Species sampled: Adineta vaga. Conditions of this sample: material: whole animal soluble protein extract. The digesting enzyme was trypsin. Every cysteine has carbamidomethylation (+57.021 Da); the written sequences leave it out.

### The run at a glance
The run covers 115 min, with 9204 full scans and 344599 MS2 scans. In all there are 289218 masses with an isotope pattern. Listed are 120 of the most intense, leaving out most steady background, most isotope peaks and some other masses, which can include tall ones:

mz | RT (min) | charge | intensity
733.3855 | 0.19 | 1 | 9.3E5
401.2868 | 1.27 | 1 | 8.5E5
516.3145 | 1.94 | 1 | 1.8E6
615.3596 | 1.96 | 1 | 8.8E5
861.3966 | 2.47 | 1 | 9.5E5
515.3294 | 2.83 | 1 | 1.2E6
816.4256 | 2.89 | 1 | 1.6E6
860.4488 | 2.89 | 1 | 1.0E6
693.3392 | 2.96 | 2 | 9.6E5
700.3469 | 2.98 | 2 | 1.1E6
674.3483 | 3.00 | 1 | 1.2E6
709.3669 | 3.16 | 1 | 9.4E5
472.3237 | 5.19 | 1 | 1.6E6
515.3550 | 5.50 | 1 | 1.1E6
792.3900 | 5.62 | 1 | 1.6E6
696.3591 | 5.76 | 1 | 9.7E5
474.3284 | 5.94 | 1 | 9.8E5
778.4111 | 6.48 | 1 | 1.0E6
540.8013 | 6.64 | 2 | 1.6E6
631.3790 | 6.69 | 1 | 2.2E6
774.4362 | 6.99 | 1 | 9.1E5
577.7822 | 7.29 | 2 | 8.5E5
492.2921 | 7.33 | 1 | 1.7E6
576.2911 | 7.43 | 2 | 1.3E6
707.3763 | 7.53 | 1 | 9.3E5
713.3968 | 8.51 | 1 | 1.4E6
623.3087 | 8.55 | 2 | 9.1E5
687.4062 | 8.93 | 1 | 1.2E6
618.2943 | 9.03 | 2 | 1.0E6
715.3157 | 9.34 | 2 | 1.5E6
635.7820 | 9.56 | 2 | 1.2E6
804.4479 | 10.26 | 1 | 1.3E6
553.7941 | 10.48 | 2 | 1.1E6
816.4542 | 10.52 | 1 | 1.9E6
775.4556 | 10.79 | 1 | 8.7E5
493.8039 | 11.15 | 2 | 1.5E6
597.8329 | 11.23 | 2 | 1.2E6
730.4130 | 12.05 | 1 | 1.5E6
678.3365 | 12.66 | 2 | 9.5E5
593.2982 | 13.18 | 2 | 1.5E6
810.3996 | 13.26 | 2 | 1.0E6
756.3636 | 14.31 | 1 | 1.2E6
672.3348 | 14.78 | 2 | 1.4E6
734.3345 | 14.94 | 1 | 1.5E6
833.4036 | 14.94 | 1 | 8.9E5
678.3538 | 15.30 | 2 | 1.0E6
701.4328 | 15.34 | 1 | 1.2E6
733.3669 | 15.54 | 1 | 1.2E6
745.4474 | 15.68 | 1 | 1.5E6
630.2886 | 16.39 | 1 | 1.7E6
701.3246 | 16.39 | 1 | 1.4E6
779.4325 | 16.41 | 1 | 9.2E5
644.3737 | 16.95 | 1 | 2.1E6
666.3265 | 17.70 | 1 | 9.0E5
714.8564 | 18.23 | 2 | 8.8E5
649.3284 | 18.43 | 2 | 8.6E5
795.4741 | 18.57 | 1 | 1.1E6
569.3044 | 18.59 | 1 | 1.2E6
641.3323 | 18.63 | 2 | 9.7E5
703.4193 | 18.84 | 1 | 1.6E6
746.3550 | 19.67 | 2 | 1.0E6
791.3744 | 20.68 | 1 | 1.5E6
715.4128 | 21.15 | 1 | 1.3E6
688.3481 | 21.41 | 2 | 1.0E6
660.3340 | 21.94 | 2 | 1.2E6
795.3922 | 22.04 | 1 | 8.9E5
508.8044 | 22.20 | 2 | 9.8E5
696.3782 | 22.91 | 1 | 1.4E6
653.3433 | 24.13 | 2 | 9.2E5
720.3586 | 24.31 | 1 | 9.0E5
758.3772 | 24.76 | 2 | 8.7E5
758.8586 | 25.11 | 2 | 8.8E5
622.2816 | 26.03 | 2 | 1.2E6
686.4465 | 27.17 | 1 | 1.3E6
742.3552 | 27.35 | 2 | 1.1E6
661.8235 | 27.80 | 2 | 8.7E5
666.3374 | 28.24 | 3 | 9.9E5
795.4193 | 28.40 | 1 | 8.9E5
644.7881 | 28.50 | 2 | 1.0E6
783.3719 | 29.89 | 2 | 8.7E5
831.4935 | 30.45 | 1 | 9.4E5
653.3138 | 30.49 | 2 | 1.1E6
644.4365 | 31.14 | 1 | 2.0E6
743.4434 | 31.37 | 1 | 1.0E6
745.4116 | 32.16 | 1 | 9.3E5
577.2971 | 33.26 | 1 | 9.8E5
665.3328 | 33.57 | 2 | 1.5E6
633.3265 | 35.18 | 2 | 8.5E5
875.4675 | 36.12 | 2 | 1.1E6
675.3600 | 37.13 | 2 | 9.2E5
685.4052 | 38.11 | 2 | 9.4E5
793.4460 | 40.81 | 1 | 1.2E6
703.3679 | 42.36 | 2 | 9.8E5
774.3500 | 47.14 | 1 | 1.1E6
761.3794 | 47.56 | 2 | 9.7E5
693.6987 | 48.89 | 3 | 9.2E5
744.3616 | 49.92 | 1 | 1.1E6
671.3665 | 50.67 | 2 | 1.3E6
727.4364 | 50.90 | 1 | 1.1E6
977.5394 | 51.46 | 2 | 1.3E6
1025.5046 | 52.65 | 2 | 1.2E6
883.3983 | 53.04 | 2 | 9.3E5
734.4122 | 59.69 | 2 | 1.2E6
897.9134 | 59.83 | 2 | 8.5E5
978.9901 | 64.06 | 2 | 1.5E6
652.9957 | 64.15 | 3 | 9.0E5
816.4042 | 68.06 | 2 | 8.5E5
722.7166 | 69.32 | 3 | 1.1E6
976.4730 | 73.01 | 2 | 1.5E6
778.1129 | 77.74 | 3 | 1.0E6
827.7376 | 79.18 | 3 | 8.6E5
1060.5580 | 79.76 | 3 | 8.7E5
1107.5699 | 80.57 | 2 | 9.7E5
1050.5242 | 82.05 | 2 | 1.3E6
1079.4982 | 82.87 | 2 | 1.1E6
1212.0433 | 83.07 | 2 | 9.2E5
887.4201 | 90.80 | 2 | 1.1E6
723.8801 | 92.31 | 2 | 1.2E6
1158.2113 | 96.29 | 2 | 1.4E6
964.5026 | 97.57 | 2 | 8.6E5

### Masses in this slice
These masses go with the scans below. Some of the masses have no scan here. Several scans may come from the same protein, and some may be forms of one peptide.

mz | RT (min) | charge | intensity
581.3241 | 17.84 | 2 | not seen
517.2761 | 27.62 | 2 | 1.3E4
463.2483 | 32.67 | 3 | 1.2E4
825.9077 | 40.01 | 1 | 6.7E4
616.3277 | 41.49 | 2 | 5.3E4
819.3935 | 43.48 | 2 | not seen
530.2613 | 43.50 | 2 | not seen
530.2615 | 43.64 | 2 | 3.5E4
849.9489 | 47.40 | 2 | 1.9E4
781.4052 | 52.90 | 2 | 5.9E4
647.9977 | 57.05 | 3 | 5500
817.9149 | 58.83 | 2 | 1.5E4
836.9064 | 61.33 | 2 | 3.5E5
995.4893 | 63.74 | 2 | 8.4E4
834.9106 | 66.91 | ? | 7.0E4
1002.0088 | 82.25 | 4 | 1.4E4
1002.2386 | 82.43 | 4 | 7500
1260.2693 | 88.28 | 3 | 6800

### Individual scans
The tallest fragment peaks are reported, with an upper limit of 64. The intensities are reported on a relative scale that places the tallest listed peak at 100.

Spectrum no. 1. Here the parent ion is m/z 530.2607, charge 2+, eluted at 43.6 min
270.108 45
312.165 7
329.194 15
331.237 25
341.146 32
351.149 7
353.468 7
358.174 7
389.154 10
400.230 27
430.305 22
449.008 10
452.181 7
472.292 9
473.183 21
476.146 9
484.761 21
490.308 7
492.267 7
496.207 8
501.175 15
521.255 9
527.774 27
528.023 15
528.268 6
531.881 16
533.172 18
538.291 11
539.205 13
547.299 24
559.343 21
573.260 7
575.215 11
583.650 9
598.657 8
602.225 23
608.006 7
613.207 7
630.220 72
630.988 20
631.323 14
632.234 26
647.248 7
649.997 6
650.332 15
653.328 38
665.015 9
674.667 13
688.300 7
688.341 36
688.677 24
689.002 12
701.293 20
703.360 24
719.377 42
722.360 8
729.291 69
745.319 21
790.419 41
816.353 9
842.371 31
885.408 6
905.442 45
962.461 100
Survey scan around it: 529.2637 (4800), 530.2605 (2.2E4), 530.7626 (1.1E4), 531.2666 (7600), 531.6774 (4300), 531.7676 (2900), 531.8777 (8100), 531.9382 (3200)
Best hit: PGDACEVLAK, high
Peak identities:
270.108 45 b3
312.165 7 n/a
329.194 15 n/a
331.237 25 y3
341.146 32 b4
351.149 7 n/a
353.468 7 n/a
358.174 7 n/a
389.154 10 n/a
400.230 27 n/a
430.305 22 y4
449.008 10 n/a
452.181 7 n/a
472.292 9 n/a
473.183 21 a5
476.146 9 int(DACE)
484.761 21 n/a
490.308 7 n/a
492.267 7 n/a
496.207 8 n/a
501.175 15 b5
521.255 9 parent-H2O++
527.774 27 n/a
528.023 15 n/a
528.268 6 n/a
531.881 16 n/a
533.172 18 n/a
538.291 11 n/a
539.205 13 n/a
547.299 24 n/a
559.343 21 y5
573.260 7 n/a
575.215 11 n/a
583.650 9 n/a
598.657 8 n/a
602.225 23 a6
608.006 7 n/a
613.207 7 n/a
630.220 72 b6
630.988 20 n/a
631.323 14 n/a
632.234 26 n/a
647.248 7 n/a
649.997 6 n/a
650.332 15 n/a
653.328 38 n/a
665.015 9 n/a
674.667 13 n/a
688.300 7 n/a
688.341 36 n/a
688.677 24 n/a
689.002 12 n/a
701.293 20 a7
703.360 24 n/a
719.377 42 y6
722.360 8 n/a
729.291 69 b7
745.319 21 n/a
790.419 41 y7
816.353 9 n/a
842.371 31 b8
885.408 6 n/a
905.442 45 y8
962.461 100 y9

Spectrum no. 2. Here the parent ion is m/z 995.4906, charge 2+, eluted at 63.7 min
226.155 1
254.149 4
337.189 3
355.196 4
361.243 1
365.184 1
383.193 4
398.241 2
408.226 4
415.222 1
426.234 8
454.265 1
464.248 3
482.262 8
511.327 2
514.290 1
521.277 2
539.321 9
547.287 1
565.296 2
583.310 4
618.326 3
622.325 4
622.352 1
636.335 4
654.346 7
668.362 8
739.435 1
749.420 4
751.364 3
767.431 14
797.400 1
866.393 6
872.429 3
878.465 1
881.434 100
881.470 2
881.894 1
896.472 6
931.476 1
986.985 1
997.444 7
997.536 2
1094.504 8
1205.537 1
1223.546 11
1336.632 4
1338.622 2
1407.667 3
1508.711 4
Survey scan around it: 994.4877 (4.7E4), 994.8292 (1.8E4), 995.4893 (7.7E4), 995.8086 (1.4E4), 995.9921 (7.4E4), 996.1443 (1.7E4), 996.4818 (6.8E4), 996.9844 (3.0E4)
Best hit: EVPGVTAIEVEDETCTIK, high
Peak identities:
226.155 1 n/a
254.149 4 int(VPG)
337.189 3 n/a
355.196 4 a4
361.243 1 y3
365.184 1 b4-H2O
383.193 4 b4
398.241 2 n/a
408.226 4 n/a
415.222 1 int(TAIE)
426.234 8 int(PGVTA)
454.265 1 a5
464.248 3 b5-H2O
482.262 8 b5
511.327 2 n/a
514.290 1 n/a
521.277 2 y4
539.321 9 int(PGVTAI)
547.287 1 n/a
565.296 2 b6-H2O
583.310 4 b6
618.326 3 n/a
622.325 4 y5
622.352 1 n/a
636.335 4 b7-H2O
654.346 7 b7
668.362 8 n/a
739.435 1 a8
749.420 4 b8-H2O
751.364 3 y6
767.431 14 b8
797.400 1 n/a
866.393 6 y7
872.429 3 y16-H2O++
878.465 1 b9-H2O
881.434 100 y16++
881.470 2 n/a
881.894 1 n/a
896.472 6 b9
931.476 1 n/a
986.985 1 parent-NH3++
997.444 7 n/a
997.536 2 n/a
1094.504 8 y9
1205.537 1 y10-H2O
1223.546 11 y10
1336.632 4 y11
1338.622 2 n/a
1407.667 3 y12
1508.711 4 y13

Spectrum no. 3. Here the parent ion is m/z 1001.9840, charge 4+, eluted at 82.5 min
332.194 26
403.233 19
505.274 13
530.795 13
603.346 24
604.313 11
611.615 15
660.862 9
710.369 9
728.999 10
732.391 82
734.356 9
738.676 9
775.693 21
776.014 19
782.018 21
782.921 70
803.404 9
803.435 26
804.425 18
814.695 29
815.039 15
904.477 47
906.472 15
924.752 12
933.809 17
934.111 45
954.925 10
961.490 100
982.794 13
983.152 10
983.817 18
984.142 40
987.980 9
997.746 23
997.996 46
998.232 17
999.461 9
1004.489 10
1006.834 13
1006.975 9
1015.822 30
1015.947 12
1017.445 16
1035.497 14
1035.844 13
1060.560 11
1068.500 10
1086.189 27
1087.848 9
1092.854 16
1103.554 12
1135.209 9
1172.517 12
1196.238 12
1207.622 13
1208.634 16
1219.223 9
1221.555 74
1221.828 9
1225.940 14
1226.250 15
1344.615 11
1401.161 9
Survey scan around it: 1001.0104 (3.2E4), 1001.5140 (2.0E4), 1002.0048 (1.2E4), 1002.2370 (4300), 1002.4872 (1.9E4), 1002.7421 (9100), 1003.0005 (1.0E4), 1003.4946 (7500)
Best hit: VKIEGDNEQPTAHDESN(+0.98)YPSQVPFIFVGTAESIANAK with an M+1 precursor, very low; else VKIEGDN(+0.98)EQPTAHDESNYPSQVPFIFVGTAESIANAK with an M+1 precursor, very low; else VKIEGDNEQPTAHDESNYPSQVPFIFVGTAESIANAK with an M+2 precursor, very low; else VKIEGDNEQPTAHDESNYPSQ(+0.98)VPFIFVGTAESIANAK with an M+1 precursor, very low
Deamidation and a 13C precursor both add about 1 Da.
Peak identities for the leading candidate:
332.194 26 y3
403.233 19 y4
505.274 13 n/a
530.795 13 y11++
603.346 24 y6
604.313 11 y12++
611.615 15 n/a
660.862 9 y13++
710.369 9 n/a
728.999 10 n/a
732.391 82 y7
734.356 9 n/a
738.676 9 n/a
775.693 21 n/a
776.014 19 n/a
782.018 21 n/a
782.921 70 y15++
803.404 9 n/a
803.435 26 y8
804.425 18 n/a
814.695 29 n/a
815.039 15 n/a
904.477 47 y9
906.472 15 n/a
924.752 12 n/a
933.809 17 n/a
934.111 45 n/a
954.925 10 n/a
961.490 100 y10
982.794 13 n/a
983.152 10 n/a
983.817 18 n/a
984.142 40 n/a
987.980 9 n/a
997.746 23 n/a
997.996 46 n/a
998.232 17 n/a
999.461 9 n/a
1004.489 10 n/a
1006.834 13 n/a
1006.975 9 n/a
1015.822 30 n/a
1015.947 12 n/a
1017.445 16 n/a
1035.497 14 n/a
1035.844 13 n/a
1060.560 11 y11
1068.500 10 n/a
1086.189 27 n/a
1087.848 9 n/a
1092.854 16 n/a
1103.554 12 n/a
1135.209 9 n/a
1172.517 12 n/a
1196.238 12 n/a
1207.622 13 y12
1208.634 16 y12 isotope
1219.223 9 n/a
1221.555 74 n/a
1221.828 9 n/a
1225.940 14 n/a
1226.250 15 n/a
1344.615 11 n/a
1401.161 9 n/a

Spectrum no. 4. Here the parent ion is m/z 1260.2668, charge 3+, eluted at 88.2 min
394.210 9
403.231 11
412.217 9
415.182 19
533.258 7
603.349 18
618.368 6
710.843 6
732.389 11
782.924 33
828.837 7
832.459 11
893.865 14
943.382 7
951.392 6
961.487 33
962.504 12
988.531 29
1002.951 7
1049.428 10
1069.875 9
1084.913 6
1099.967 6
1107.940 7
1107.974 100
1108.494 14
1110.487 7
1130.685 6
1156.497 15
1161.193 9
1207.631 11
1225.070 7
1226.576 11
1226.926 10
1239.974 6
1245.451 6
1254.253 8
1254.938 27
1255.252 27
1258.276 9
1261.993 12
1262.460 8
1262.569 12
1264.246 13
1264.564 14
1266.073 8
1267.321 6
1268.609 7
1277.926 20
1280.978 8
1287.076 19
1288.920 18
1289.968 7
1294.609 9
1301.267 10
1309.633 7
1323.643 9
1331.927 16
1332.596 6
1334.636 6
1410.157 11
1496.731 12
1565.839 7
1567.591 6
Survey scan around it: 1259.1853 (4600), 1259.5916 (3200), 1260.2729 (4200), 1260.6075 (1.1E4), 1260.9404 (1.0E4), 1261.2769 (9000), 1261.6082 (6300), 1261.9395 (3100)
Best hit: IEGDNEQPTAHDESNYPSQVPFIFVGTAESIANAK with an M+3 precursor, low; else IEGDNEQPTAHDESN(+0.98)YPSQVPFIFVGTAESIANAK with an M+2 precursor, very low; else IEGDN(+0.98)EQPTAHDESNYPSQVPFIFVGTAESIANAK with an M+2 precursor, very low
Deamidation and a 13C precursor both add about 1 Da.
Peak identities for the leading candidate:
394.210 9 n/a
403.231 11 y4
412.217 9 int(PSQV)
415.182 19 b4
533.258 7 n/a
603.349 18 y6
618.368 6 n/a
710.843 6 n/a
732.389 11 y7
782.924 33 y15++
828.837 7 n/a
832.459 11 y16++
893.865 14 n/a
943.382 7 n/a
951.392 6 n/a
961.487 33 y10
962.504 12 n/a
988.531 29 y19++
1002.951 7 n/a
1049.428 10 n/a
1069.875 9 n/a
1084.913 6 n/a
1099.967 6 n/a
1107.940 7 n/a
1107.974 100 n/a
1108.494 14 n/a
1110.487 7 n/a
1130.685 6 n/a
1156.497 15 n/a
1161.193 9 n/a
1207.631 11 y12
1225.070 7 n/a
1226.576 11 n/a
1226.926 10 n/a
1239.974 6 n/a
1245.451 6 n/a
1254.253 8 n/a
1254.938 27 n/a
1255.252 27 n/a
1258.276 9 n/a
1261.993 12 n/a
1262.460 8 n/a
1262.569 12 n/a
1264.246 13 n/a
1264.564 14 n/a
1266.073 8 n/a
1267.321 6 n/a
1268.609 7 n/a
1277.926 20 n/a
1280.978 8 n/a
1287.076 19 n/a
1288.920 18 n/a
1289.968 7 n/a
1294.609 9 n/a
1301.267 10 n/a
1309.633 7 n/a
1323.643 9 n/a
1331.927 16 n/a
1332.596 6 n/a
1334.636 6 n/a
1410.157 11 n/a
1496.731 12 n/a
1565.839 7 n/a
1567.591 6 n/a

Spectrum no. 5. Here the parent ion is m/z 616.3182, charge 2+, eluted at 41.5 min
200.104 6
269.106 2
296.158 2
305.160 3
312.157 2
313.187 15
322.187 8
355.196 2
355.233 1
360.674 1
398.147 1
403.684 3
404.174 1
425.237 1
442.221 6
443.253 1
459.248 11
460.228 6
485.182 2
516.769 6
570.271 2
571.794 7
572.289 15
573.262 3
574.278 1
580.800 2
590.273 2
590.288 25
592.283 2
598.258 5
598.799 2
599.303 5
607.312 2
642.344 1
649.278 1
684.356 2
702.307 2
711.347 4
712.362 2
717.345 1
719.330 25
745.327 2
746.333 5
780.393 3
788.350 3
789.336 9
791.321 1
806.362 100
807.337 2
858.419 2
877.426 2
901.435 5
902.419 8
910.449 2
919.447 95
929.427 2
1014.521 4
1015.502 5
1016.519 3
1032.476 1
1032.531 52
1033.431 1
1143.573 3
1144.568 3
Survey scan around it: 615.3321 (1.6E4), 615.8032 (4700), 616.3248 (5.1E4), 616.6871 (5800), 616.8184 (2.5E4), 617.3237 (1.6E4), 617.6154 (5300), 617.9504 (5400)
Best hit: AQILSEMHFR, high
Peak identities:
200.104 6 b2
269.106 2 int(MH)
296.158 2 b3-NH3
305.160 3 y2-NH3
312.157 2 n/a
313.187 15 b3
322.187 8 y2
355.196 2 n/a
355.233 1 int(QIL)
360.674 1 n/a
398.147 1 int(EMH)
403.684 3 y6++
404.174 1 n/a
425.237 1 n/a
442.221 6 y3-NH3
443.253 1 int(ILSE)
459.248 11 y3
460.228 6 y7++
485.182 2 int(SEMH)
516.769 6 y8++
570.271 2 n/a
571.794 7 y9-H2O++
572.289 15 y9-NH3++
573.262 3 y4-NH3
574.278 1 n/a
580.800 2 y9++
590.273 2 n/a
590.288 25 y4
592.283 2 n/a
598.258 5 n/a
598.799 2 n/a
599.303 5 n/a
607.312 2 parent-H2O++
642.344 1 b6
649.278 1 n/a
684.356 2 n/a
702.307 2 y5-NH3
711.347 4 n/a
712.362 2 n/a
717.345 1 n/a
719.330 25 y5
745.327 2 n/a
746.333 5 n/a
780.393 3 n/a
788.350 3 y6-H2O
789.336 9 y6-NH3
791.321 1 n/a
806.362 100 y6
807.337 2 n/a
858.419 2 n/a
877.426 2 n/a
901.435 5 y7-H2O
902.419 8 y7-NH3
910.449 2 b8
919.447 95 y7
929.427 2 n/a
1014.521 4 y8-H2O
1015.502 5 y8-NH3
1016.519 3 n/a
1032.476 1 n/a
1032.531 52 y8
1033.431 1 n/a
1143.573 3 y9-NH3
1144.568 3 y9-NH3 isotope

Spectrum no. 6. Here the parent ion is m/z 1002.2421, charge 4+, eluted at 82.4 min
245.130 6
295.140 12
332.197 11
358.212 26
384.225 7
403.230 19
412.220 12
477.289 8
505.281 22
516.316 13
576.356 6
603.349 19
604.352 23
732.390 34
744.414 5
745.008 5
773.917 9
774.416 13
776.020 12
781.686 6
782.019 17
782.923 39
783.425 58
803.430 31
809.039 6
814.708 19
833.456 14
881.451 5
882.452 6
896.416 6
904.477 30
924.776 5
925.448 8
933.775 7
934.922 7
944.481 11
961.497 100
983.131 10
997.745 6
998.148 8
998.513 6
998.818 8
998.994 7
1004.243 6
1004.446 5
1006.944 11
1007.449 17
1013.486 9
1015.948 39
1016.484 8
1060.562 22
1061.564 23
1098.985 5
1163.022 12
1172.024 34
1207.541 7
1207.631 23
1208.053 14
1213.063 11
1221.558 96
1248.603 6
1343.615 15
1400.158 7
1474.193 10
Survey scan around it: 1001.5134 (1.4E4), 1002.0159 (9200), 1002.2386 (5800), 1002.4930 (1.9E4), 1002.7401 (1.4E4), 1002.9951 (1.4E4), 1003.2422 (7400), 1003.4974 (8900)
Best hit: VKIEGDNEQPTAHDESNYPSQVPFIFVGTAESIANAK with an M+3 precursor, low; else VKIEGDNEQPTAHDESN(+0.98)YPSQVPFIFVGTAESIANAK with an M+2 precursor, very low
Deamidation and a 13C precursor both add about 1 Da.
Peak identities for the leading candidate:
245.130 6 int(PF)
295.140 12 n/a
332.197 11 y3
358.212 26 int(PFI)
384.225 7 n/a
403.230 19 y4
412.220 12 int(PSQV)
477.289 8 n/a
505.281 22 int(PFIF)
516.316 13 y5
576.356 6 n/a
603.349 19 y6
604.352 23 int(PFIFV)
732.390 34 y7
744.414 5 n/a
745.008 5 n/a
773.917 9 y15-H2O++
774.416 13 y15-NH3++
776.020 12 n/a
781.686 6 n/a
782.019 17 n/a
782.923 39 y15++
783.425 58 y15++ isotope
803.430 31 y8
809.039 6 n/a
814.708 19 n/a
833.456 14 n/a
881.451 5 n/a
882.452 6 n/a
896.416 6 n/a
904.477 30 y9
924.776 5 n/a
925.448 8 n/a
933.775 7 n/a
934.922 7 n/a
944.481 11 y10-NH3
961.497 100 y10
983.131 10 n/a
997.745 6 n/a
998.148 8 n/a
998.513 6 n/a
998.818 8 n/a
998.994 7 n/a
1004.243 6 n/a
1004.446 5 n/a
1006.944 11 n/a
1007.449 17 n/a
1013.486 9 b9
1015.948 39 n/a
1016.484 8 n/a
1060.562 22 y11
1061.564 23 y20-NH3++
1098.985 5 n/a
1163.022 12 n/a
1172.024 34 n/a
1207.541 7 n/a
1207.631 23 y12
1208.053 14 n/a
1213.063 11 n/a
1221.558 96 y34+++
1248.603 6 n/a
1343.615 15 n/a
1400.158 7 n/a
1474.193 10 n/a

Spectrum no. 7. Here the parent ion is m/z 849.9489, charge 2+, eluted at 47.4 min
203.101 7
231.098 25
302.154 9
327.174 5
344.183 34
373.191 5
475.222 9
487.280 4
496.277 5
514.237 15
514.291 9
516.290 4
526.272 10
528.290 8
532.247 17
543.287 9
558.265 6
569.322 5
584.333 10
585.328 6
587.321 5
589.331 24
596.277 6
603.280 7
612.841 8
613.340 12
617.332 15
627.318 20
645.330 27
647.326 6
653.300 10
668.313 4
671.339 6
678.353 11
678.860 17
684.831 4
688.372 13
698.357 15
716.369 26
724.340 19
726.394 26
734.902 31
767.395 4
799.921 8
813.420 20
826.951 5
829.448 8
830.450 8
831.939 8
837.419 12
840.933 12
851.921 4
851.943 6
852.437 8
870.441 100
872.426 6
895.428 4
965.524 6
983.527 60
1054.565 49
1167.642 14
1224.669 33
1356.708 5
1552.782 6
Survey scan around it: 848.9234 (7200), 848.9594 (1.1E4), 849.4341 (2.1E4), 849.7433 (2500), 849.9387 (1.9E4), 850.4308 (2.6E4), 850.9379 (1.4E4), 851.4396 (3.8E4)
Best hit: TELMGLAIGSHGSNIAK, high
Peak identities:
203.101 7 a2
231.098 25 b2
302.154 9 int(LMG)
327.174 5 n/a
344.183 34 b3
373.191 5 int(MGLA)
475.222 9 b4
487.280 4 n/a
496.277 5 n/a
514.237 15 b5-H2O
514.291 9 y5-H2O
516.290 4 n/a
526.272 10 n/a
528.290 8 n/a
532.247 17 b5
543.287 9 n/a
558.265 6 n/a
569.322 5 n/a
584.333 10 y12++
585.328 6 n/a
587.321 5 n/a
589.331 24 y6
596.277 6 n/a
603.280 7 n/a
612.841 8 y13++
613.340 12 n/a
617.332 15 a6
627.318 20 b6-H2O
645.330 27 b6
647.326 6 n/a
653.300 10 n/a
668.313 4 n/a
671.339 6 n/a
678.353 11 y14++
678.860 17 y14++ isotope
684.831 4 b14++
688.372 13 a7
698.357 15 b7-H2O
716.369 26 b7
724.340 19 n/a
726.394 26 y7
734.902 31 y15++
767.395 4 n/a
799.921 8 n/a
813.420 20 y8
826.951 5 n/a
829.448 8 b8
830.450 8 n/a
831.939 8 n/a
837.419 12 n/a
840.933 12 parent-H2O++
851.921 4 n/a
851.943 6 n/a
852.437 8 y9-H2O
870.441 100 y9
872.426 6 n/a
895.428 4 n/a
965.524 6 y10-H2O
983.527 60 y10
1054.565 49 y11
1167.642 14 y12
1224.669 33 y13
1356.708 5 n/a
1552.782 6 b16

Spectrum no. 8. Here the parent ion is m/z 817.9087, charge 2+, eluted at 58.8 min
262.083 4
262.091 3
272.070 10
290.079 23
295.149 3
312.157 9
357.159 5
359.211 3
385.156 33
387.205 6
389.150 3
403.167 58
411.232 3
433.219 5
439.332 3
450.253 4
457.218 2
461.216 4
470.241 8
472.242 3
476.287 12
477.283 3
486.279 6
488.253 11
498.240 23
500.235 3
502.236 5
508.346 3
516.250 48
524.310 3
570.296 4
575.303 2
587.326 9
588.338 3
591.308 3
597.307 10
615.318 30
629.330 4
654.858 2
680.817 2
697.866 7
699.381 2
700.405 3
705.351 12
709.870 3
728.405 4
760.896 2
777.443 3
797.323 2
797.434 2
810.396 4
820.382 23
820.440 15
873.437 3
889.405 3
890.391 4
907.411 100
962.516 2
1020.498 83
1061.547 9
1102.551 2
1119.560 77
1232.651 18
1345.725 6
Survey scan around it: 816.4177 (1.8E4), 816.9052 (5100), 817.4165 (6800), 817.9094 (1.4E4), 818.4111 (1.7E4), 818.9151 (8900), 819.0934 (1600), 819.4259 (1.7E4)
Best hit: unidentified

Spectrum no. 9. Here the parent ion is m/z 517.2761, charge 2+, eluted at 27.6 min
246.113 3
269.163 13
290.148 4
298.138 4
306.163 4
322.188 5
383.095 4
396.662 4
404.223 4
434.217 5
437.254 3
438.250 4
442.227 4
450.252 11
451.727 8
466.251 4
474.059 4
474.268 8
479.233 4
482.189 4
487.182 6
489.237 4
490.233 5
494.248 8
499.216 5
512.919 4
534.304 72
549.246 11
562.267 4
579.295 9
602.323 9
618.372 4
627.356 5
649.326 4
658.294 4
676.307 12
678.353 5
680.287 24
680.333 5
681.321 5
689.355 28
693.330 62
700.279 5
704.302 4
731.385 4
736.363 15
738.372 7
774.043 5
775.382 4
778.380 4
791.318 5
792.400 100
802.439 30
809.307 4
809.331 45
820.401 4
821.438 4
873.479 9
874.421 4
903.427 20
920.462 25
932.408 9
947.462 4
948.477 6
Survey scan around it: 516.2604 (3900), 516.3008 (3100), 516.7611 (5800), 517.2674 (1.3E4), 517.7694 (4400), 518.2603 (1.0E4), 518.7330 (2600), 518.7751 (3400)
Best hit: IQVNEQFR, fairly high
Peak identities:
246.113 3 n/a
269.163 13 n/a
290.148 4 y4++
298.138 4 n/a
306.163 4 n/a
322.188 5 y2
383.095 4 n/a
396.662 4 n/a
404.223 4 n/a
434.217 5 n/a
437.254 3 b4-H2O
438.250 4 n/a
442.227 4 n/a
450.252 11 y3
451.727 8 y7-H2O++
466.251 4 n/a
474.059 4 n/a
474.268 8 n/a
479.233 4 n/a
482.189 4 n/a
487.182 6 n/a
489.237 4 n/a
490.233 5 n/a
494.248 8 n/a
499.216 5 n/a
512.919 4 n/a
534.304 72 n/a
549.246 11 n/a
562.267 4 y4-NH3
579.295 9 y4
602.323 9 n/a
618.372 4 n/a
627.356 5 n/a
649.326 4 n/a
658.294 4 n/a
676.307 12 y5-NH3
678.353 5 n/a
680.287 24 n/a
680.333 5 n/a
681.321 5 n/a
689.355 28 n/a
693.330 62 y5
700.279 5 n/a
704.302 4 n/a
731.385 4 n/a
736.363 15 n/a
738.372 7 n/a
774.043 5 n/a
775.382 4 y6-NH3
778.380 4 n/a
791.318 5 n/a
792.400 100 y6
802.439 30 n/a
809.307 4 n/a
809.331 45 n/a
820.401 4 n/a
821.438 4 n/a
873.479 9 n/a
874.421 4 n/a
903.427 20 y7-NH3
920.462 25 y7
932.408 9 n/a
947.462 4 n/a
948.477 6 n/a

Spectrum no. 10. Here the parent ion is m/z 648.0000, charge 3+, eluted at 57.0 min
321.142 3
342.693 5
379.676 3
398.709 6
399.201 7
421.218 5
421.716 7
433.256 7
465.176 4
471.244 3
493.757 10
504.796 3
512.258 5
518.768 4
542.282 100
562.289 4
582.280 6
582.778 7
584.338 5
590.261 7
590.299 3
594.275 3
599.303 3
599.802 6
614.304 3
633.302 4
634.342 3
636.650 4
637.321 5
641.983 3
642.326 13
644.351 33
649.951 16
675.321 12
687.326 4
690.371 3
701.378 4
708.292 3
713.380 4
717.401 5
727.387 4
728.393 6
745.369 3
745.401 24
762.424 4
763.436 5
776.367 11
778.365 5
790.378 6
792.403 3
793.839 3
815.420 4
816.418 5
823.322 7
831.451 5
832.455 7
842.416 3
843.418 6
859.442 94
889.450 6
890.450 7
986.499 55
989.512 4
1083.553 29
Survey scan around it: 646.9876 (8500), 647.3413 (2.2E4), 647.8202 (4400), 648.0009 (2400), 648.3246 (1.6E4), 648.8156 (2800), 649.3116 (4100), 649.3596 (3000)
Best hit: IRYPNTNPPITYSMFK, high
Peak identities:
321.142 3 n/a
342.693 5 n/a
379.676 3 y6-H2O++
398.709 6 n/a
399.201 7 n/a
421.218 5 b7-H2O++
421.716 7 b7-NH3++
433.256 7 b3
465.176 4 n/a
471.244 3 n/a
493.757 10 y8++
504.796 3 n/a
512.258 5 y4
518.768 4 b9-NH3++
542.282 100 y9++
562.289 4 int(PITYS)
582.280 6 n/a
582.778 7 n/a
584.338 5 n/a
590.261 7 n/a
590.299 3 y10-H2O++
594.275 3 n/a
599.303 3 y10++
599.802 6 n/a
614.304 3 n/a
633.302 4 n/a
634.342 3 b11++
636.650 4 n/a
637.321 5 n/a
641.983 3 n/a
642.326 13 parent-NH3+++
644.351 33 b5
649.951 16 n/a
675.321 12 y5
687.326 4 n/a
690.371 3 n/a
701.378 4 n/a
708.292 3 n/a
713.380 4 n/a
717.401 5 a6
727.387 4 b6-H2O
728.393 6 n/a
745.369 3 n/a
745.401 24 b6
762.424 4 n/a
763.436 5 n/a
776.367 11 y6
778.365 5 n/a
790.378 6 n/a
792.403 3 n/a
793.839 3 n/a
815.420 4 n/a
816.418 5 n/a
823.322 7 n/a
831.451 5 a7
832.455 7 n/a
842.416 3 b7-NH3
843.418 6 n/a
859.442 94 b7
889.450 6 y7
890.450 7 y7 isotope
986.499 55 y8
989.512 4 n/a
1083.553 29 y9

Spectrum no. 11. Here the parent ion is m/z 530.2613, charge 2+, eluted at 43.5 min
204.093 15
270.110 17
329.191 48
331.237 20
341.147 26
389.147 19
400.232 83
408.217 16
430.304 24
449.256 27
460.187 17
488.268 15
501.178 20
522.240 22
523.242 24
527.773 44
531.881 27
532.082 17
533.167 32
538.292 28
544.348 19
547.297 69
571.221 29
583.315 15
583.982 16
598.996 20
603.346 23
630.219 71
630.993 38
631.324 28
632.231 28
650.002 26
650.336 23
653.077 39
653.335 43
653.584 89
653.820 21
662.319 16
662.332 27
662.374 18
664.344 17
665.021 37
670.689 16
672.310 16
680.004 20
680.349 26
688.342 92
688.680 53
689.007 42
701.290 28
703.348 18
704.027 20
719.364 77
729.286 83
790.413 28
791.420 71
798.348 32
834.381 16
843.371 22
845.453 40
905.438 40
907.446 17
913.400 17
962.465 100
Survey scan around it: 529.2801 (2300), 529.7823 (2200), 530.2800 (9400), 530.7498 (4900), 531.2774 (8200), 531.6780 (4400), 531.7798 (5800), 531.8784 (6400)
Same precursor as scan 1 and at about the same time. Recurring here: that scan's b6, b7, y3, y4, y6, y7, y8 and y9.
Best hit: PGDACEVLAK, high
Peak identities:
204.093 15 n/a
270.110 17 b3
329.191 48 n/a
331.237 20 y3
341.147 26 b4
389.147 19 int(CEV)
400.232 83 n/a
408.217 16 n/a
430.304 24 y4
449.256 27 n/a
460.187 17 int(ACEV)
488.268 15 n/a
501.178 20 b5
522.240 22 n/a
523.242 24 n/a
527.773 44 n/a
531.881 27 n/a
532.082 17 n/a
533.167 32 n/a
538.292 28 n/a
544.348 19 n/a
547.297 69 n/a
571.221 29 n/a
583.315 15 n/a
583.982 16 n/a
598.996 20 n/a
603.346 23 n/a
630.219 71 b6
630.993 38 n/a
631.324 28 n/a
632.231 28 n/a
650.002 26 n/a
650.336 23 n/a
653.077 39 n/a
653.335 43 n/a
653.584 89 n/a
653.820 21 n/a
662.319 16 n/a
662.332 27 n/a
662.374 18 n/a
664.344 17 n/a
665.021 37 n/a
670.689 16 n/a
672.310 16 n/a
680.004 20 n/a
680.349 26 n/a
688.342 92 n/a
688.680 53 n/a
689.007 42 n/a
701.290 28 a7
703.348 18 n/a
704.027 20 n/a
719.364 77 y6
729.286 83 b7
790.413 28 y7
791.420 71 n/a
798.348 32 n/a
834.381 16 n/a
843.371 22 n/a
845.453 40 n/a
905.438 40 y8
907.446 17 n/a
913.400 17 b9
962.465 100 y9

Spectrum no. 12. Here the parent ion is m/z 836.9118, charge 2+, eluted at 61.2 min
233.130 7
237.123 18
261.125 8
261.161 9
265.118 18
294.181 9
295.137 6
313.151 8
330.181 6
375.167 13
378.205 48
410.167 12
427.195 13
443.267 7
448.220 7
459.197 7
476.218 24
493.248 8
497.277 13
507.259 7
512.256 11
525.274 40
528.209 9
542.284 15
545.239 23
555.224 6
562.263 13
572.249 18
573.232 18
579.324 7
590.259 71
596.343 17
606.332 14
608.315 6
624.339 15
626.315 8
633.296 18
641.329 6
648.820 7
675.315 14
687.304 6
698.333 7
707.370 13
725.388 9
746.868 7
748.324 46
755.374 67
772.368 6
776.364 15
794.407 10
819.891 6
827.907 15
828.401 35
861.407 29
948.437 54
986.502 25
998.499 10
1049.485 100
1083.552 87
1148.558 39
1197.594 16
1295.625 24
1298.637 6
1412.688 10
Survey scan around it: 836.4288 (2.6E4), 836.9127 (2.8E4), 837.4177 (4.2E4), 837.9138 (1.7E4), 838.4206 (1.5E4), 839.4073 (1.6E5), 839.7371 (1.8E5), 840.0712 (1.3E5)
Relative to scan 10, the neutral mass is about 269.17 Da lighter. Shared peaks include that scan's y4, y5, y6, y8, y9 and y9++. Moved by the same mass: scan 10's b7 to 590.259 (b5 here).
Best hit: YPNTNPPITYSMFK, high
Peak identities:
233.130 7 a2
237.123 18 int(TY-CO)
261.125 8 b2
261.161 9 n/a
265.118 18 int(TY)
294.181 9 y2
295.137 6 n/a
313.151 8 int(PNT)
330.181 6 n/a
375.167 13 b3
378.205 48 int(ITY)
410.167 12 n/a
427.195 13 int(PNTN)
443.267 7 n/a
448.220 7 a4
459.197 7 n/a
476.218 24 b4
493.248 8 n/a
497.277 13 n/a
507.259 7 n/a
512.256 11 y4
525.274 40 n/a
528.209 9 n/a
542.284 15 y9++
545.239 23 n/a
555.224 6 n/a
562.263 13 a5
572.249 18 b5-H2O
573.232 18 b5-NH3
579.324 7 n/a
590.259 71 b5
596.343 17 n/a
606.332 14 n/a
608.315 6 n/a
624.339 15 n/a
626.315 8 n/a
633.296 18 n/a
641.329 6 n/a
648.820 7 n/a
675.315 14 y5
687.304 6 b6
698.333 7 y12-NH3++
707.370 13 n/a
725.388 9 n/a
746.868 7 y13-NH3++
748.324 46 n/a
755.374 67 y13++
772.368 6 n/a
776.364 15 y6
794.407 10 n/a
819.891 6 n/a
827.907 15 parent-H2O++
828.401 35 parent-NH3++
861.407 29 n/a
948.437 54 n/a
986.502 25 y8
998.499 10 b9
1049.485 100 n/a
1083.552 87 y9
1148.558 39 n/a
1197.594 16 y10
1295.625 24 n/a
1298.637 6 y11
1412.688 10 y12

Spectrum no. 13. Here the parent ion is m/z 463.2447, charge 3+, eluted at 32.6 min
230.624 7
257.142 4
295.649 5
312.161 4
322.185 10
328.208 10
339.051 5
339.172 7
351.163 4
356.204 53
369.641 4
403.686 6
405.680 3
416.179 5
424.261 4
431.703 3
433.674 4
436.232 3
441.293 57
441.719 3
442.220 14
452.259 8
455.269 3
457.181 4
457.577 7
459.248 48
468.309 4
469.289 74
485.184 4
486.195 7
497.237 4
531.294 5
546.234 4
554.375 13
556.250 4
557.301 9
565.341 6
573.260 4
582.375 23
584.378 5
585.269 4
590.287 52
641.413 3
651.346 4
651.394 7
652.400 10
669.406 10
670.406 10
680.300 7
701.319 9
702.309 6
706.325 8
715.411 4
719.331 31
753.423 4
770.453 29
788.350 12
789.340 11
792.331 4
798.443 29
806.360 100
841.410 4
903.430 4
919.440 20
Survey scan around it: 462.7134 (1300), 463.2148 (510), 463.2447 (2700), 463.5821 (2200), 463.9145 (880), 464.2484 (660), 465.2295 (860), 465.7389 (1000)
Compared with scan 5, the neutral mass is about 156.09 Da heavier. Shared peaks include that scan's y2, y3, y4, y5, y6, y6++ and y7. Moved by the same mass: scan 5's b2 to 356.204 (b3 here), b3 to 469.289 (b4 here), b6 to 798.443 (b7 here).
Best hit: RAQILSEMHFR, high
Peak identities:
230.624 7 n/a
257.142 4 n/a
295.649 5 y4++
312.161 4 n/a
322.185 10 y2
328.208 10 a3
339.051 5 n/a
339.172 7 b3-NH3
351.163 4 y5-H2O++
356.204 53 b3
369.641 4 n/a
403.686 6 y6++
405.680 3 n/a
416.179 5 n/a
424.261 4 n/a
431.703 3 n/a
433.674 4 n/a
436.232 3 n/a
441.293 57 a4
441.719 3 n/a
442.220 14 y3-NH3
452.259 8 b4-NH3
455.269 3 n/a
457.181 4 n/a
457.577 7 parent-NH3+++
459.248 48 y3
468.309 4 n/a
469.289 74 b4
485.184 4 int(SEMH)
486.195 7 n/a
497.237 4 n/a
531.294 5 n/a
546.234 4 n/a
554.375 13 a5
556.250 4 n/a
557.301 9 n/a
565.341 6 b5-NH3
573.260 4 y4-NH3
582.375 23 b5
584.378 5 n/a
585.269 4 n/a
590.287 52 y4
641.413 3 a6
651.346 4 n/a
651.394 7 b6-H2O
652.400 10 n/a
669.406 10 b6
670.406 10 n/a
680.300 7 n/a
701.319 9 y5-H2O
702.309 6 y5-NH3
706.325 8 n/a
715.411 4 n/a
719.331 31 y5
753.423 4 n/a
770.453 29 a7
788.350 12 y6-H2O
789.340 11 y6-NH3
792.331 4 n/a
798.443 29 b7
806.360 100 y6
841.410 4 n/a
903.430 4 n/a
919.440 20 y7

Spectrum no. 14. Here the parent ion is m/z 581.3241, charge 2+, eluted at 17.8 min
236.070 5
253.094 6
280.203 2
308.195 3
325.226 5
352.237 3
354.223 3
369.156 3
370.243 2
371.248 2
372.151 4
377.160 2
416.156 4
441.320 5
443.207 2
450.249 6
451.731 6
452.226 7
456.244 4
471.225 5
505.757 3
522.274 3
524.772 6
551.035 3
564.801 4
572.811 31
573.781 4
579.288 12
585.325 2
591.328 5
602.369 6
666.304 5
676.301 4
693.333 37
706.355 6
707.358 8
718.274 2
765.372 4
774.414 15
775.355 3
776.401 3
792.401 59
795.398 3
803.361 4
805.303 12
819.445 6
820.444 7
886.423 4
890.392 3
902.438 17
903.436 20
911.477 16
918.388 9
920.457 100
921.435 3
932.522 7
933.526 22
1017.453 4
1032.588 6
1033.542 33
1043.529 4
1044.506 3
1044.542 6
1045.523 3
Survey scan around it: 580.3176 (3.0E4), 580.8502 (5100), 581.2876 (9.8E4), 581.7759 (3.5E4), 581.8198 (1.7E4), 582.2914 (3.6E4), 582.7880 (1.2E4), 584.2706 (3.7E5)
Against scan 9, the neutral mass is about 128.10 Da heavier. Recurring here: scan 9's y3, y4, y5, y6 and y7.
Best hit: KIQVNEQFR, high
Peak identities:
236.070 5 n/a
253.094 6 n/a
280.203 2 n/a
308.195 3 n/a
325.226 5 n/a
352.237 3 b3-H2O
354.223 3 n/a
369.156 3 n/a
370.243 2 b3
371.248 2 n/a
372.151 4 int(NEQ)
377.160 2 n/a
416.156 4 n/a
441.320 5 n/a
443.207 2 n/a
450.249 6 y3
451.731 6 y7-H2O++
452.226 7 n/a
456.244 4 n/a
471.225 5 n/a
505.757 3 n/a
522.274 3 n/a
524.772 6 n/a
551.035 3 n/a
564.801 4 n/a
572.811 31 parent-NH3++
573.781 4 n/a
579.288 12 y4
585.325 2 n/a
591.328 5 n/a
602.369 6 n/a
666.304 5 n/a
676.301 4 y5-NH3
693.333 37 y5
706.355 6 n/a
707.358 8 n/a
718.274 2 n/a
765.372 4 n/a
774.414 15 n/a
775.355 3 n/a
776.401 3 n/a
792.401 59 y6
795.398 3 n/a
803.361 4 n/a
805.303 12 n/a
819.445 6 n/a
820.444 7 n/a
886.423 4 n/a
890.392 3 n/a
902.438 17 n/a
903.436 20 y7-NH3
911.477 16 n/a
918.388 9 n/a
920.457 100 y7
921.435 3 n/a
932.522 7 n/a
933.526 22 n/a
1017.453 4 n/a
1032.588 6 n/a
1033.542 33 y8
1043.529 4 n/a
1044.506 3 n/a
1044.542 6 n/a
1045.523 3 n/a

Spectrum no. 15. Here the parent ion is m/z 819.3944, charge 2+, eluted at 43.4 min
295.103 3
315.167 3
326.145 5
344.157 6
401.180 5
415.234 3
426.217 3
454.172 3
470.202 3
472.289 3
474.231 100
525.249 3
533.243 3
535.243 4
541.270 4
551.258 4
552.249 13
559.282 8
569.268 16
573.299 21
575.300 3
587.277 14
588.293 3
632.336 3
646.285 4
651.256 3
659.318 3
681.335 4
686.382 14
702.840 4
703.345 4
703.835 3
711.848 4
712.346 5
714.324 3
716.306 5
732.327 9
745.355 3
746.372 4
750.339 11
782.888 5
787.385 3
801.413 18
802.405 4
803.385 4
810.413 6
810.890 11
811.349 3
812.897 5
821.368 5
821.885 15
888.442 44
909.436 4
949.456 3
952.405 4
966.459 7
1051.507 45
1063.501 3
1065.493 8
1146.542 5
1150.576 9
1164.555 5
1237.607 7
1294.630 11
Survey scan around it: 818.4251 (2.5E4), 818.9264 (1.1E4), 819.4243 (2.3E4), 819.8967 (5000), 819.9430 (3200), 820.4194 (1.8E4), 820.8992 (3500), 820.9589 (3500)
Best hit: GSAQGSVYSDIVPSDR, high
Peak identities:
295.103 3 n/a
315.167 3 n/a
326.145 5 b4-H2O
344.157 6 b4
401.180 5 b5
415.234 3 n/a
426.217 3 n/a
454.172 3 n/a
470.202 3 b6-H2O
472.289 3 n/a
474.231 100 y4
525.249 3 n/a
533.243 3 n/a
535.243 4 n/a
541.270 4 n/a
551.258 4 n/a
552.249 13 n/a
559.282 8 a7
569.268 16 b7-H2O
573.299 21 y5
575.300 3 n/a
587.277 14 b7
588.293 3 n/a
632.336 3 n/a
646.285 4 n/a
651.256 3 n/a
659.318 3 n/a
681.335 4 n/a
686.382 14 y6
702.840 4 y13-H2O++
703.345 4 y13-H2O++ isotope
703.835 3 n/a
711.848 4 y13++
712.346 5 y13++ isotope
714.324 3 n/a
716.306 5 n/a
732.327 9 b8-H2O
745.355 3 n/a
746.372 4 n/a
750.339 11 b8
782.888 5 n/a
787.385 3 n/a
801.413 18 y7
802.405 4 n/a
803.385 4 n/a
810.413 6 n/a
810.890 11 n/a
811.349 3 n/a
812.897 5 n/a
821.368 5 n/a
821.885 15 n/a
888.442 44 y8
909.436 4 n/a
949.456 3 n/a
952.405 4 b10
966.459 7 n/a
1051.507 45 y9
1063.501 3 n/a
1065.493 8 b11
1146.542 5 b12-H2O
1150.576 9 y10
1164.555 5 b12
1237.607 7 y11
1294.630 11 y12

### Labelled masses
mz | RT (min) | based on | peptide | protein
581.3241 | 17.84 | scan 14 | KIQVNEQFR | Agenet-like domain-containing protein (A0A816DED6)
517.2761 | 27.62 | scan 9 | IQVNEQFR | Agenet-like domain-containing protein (A0A816DED6)
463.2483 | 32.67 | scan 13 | RAQILSEMHFR | Agenet-like domain-containing protein (A0A816DED6)
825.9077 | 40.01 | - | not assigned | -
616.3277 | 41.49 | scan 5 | AQILSEMHFR | Agenet-like domain-containing protein (A0A816DED6)
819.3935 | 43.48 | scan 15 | GSAQGSVYSDIVPSDR | Agenet-like domain-containing protein (A0A816DED6)
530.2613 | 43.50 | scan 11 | PGDACEVLAK | Agenet-like domain-containing protein (A0A816DED6)
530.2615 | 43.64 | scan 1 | PGDACEVLAK | Agenet-like domain-containing protein (A0A816DED6)
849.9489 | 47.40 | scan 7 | TELMGLAIGSHGSNIAK | Agenet-like domain-containing protein (A0A816DED6)
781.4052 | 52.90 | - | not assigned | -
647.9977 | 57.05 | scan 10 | IRYPNTNPPITYSMFK | Agenet-like domain-containing protein (A0A816DED6)
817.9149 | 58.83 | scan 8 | not assigned | -
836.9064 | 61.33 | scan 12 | YPNTNPPITYSMFK | Agenet-like domain-containing protein (A0A816DED6)
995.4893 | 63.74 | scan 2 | EVPGVTAIEVEDETCTIK | Agenet-like domain-containing protein (A0A816DED6)
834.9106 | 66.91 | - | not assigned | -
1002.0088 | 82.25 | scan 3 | VKIEGDNEQPTAHDESN(+0.98)YPSQVPFIFVGTAESIANAK with an M+1 precursor (only a guess) | Agenet-like domain-containing protein (A0A816DED6), if the peptide is right
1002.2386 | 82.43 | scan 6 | VKIEGDNEQPTAHDESNYPSQVPFIFVGTAESIANAK with an M+3 precursor (uncertain) | Agenet-like domain-containing protein (A0A816DED6)
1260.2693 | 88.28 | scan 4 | IEGDNEQPTAHDESNYPSQVPFIFVGTAESIANAK with an M+3 precursor (uncertain) | Agenet-like domain-containing protein (A0A816DED6)

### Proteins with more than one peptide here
- Scans 1, 2, 4, 5, 6, 7, 9, 10, 11, 12, 13, 14 and 15: 12 peptides of Agenet-like domain-containing protein (EDS130_LOCUS18215, A0A816DED6, Adineta ricciae). These scans cover residues 63-72, 100-131, 184-194, 232-248, 251-268, 321-357 and 377-385 of its 682 residues. Scan 3 may belong here too.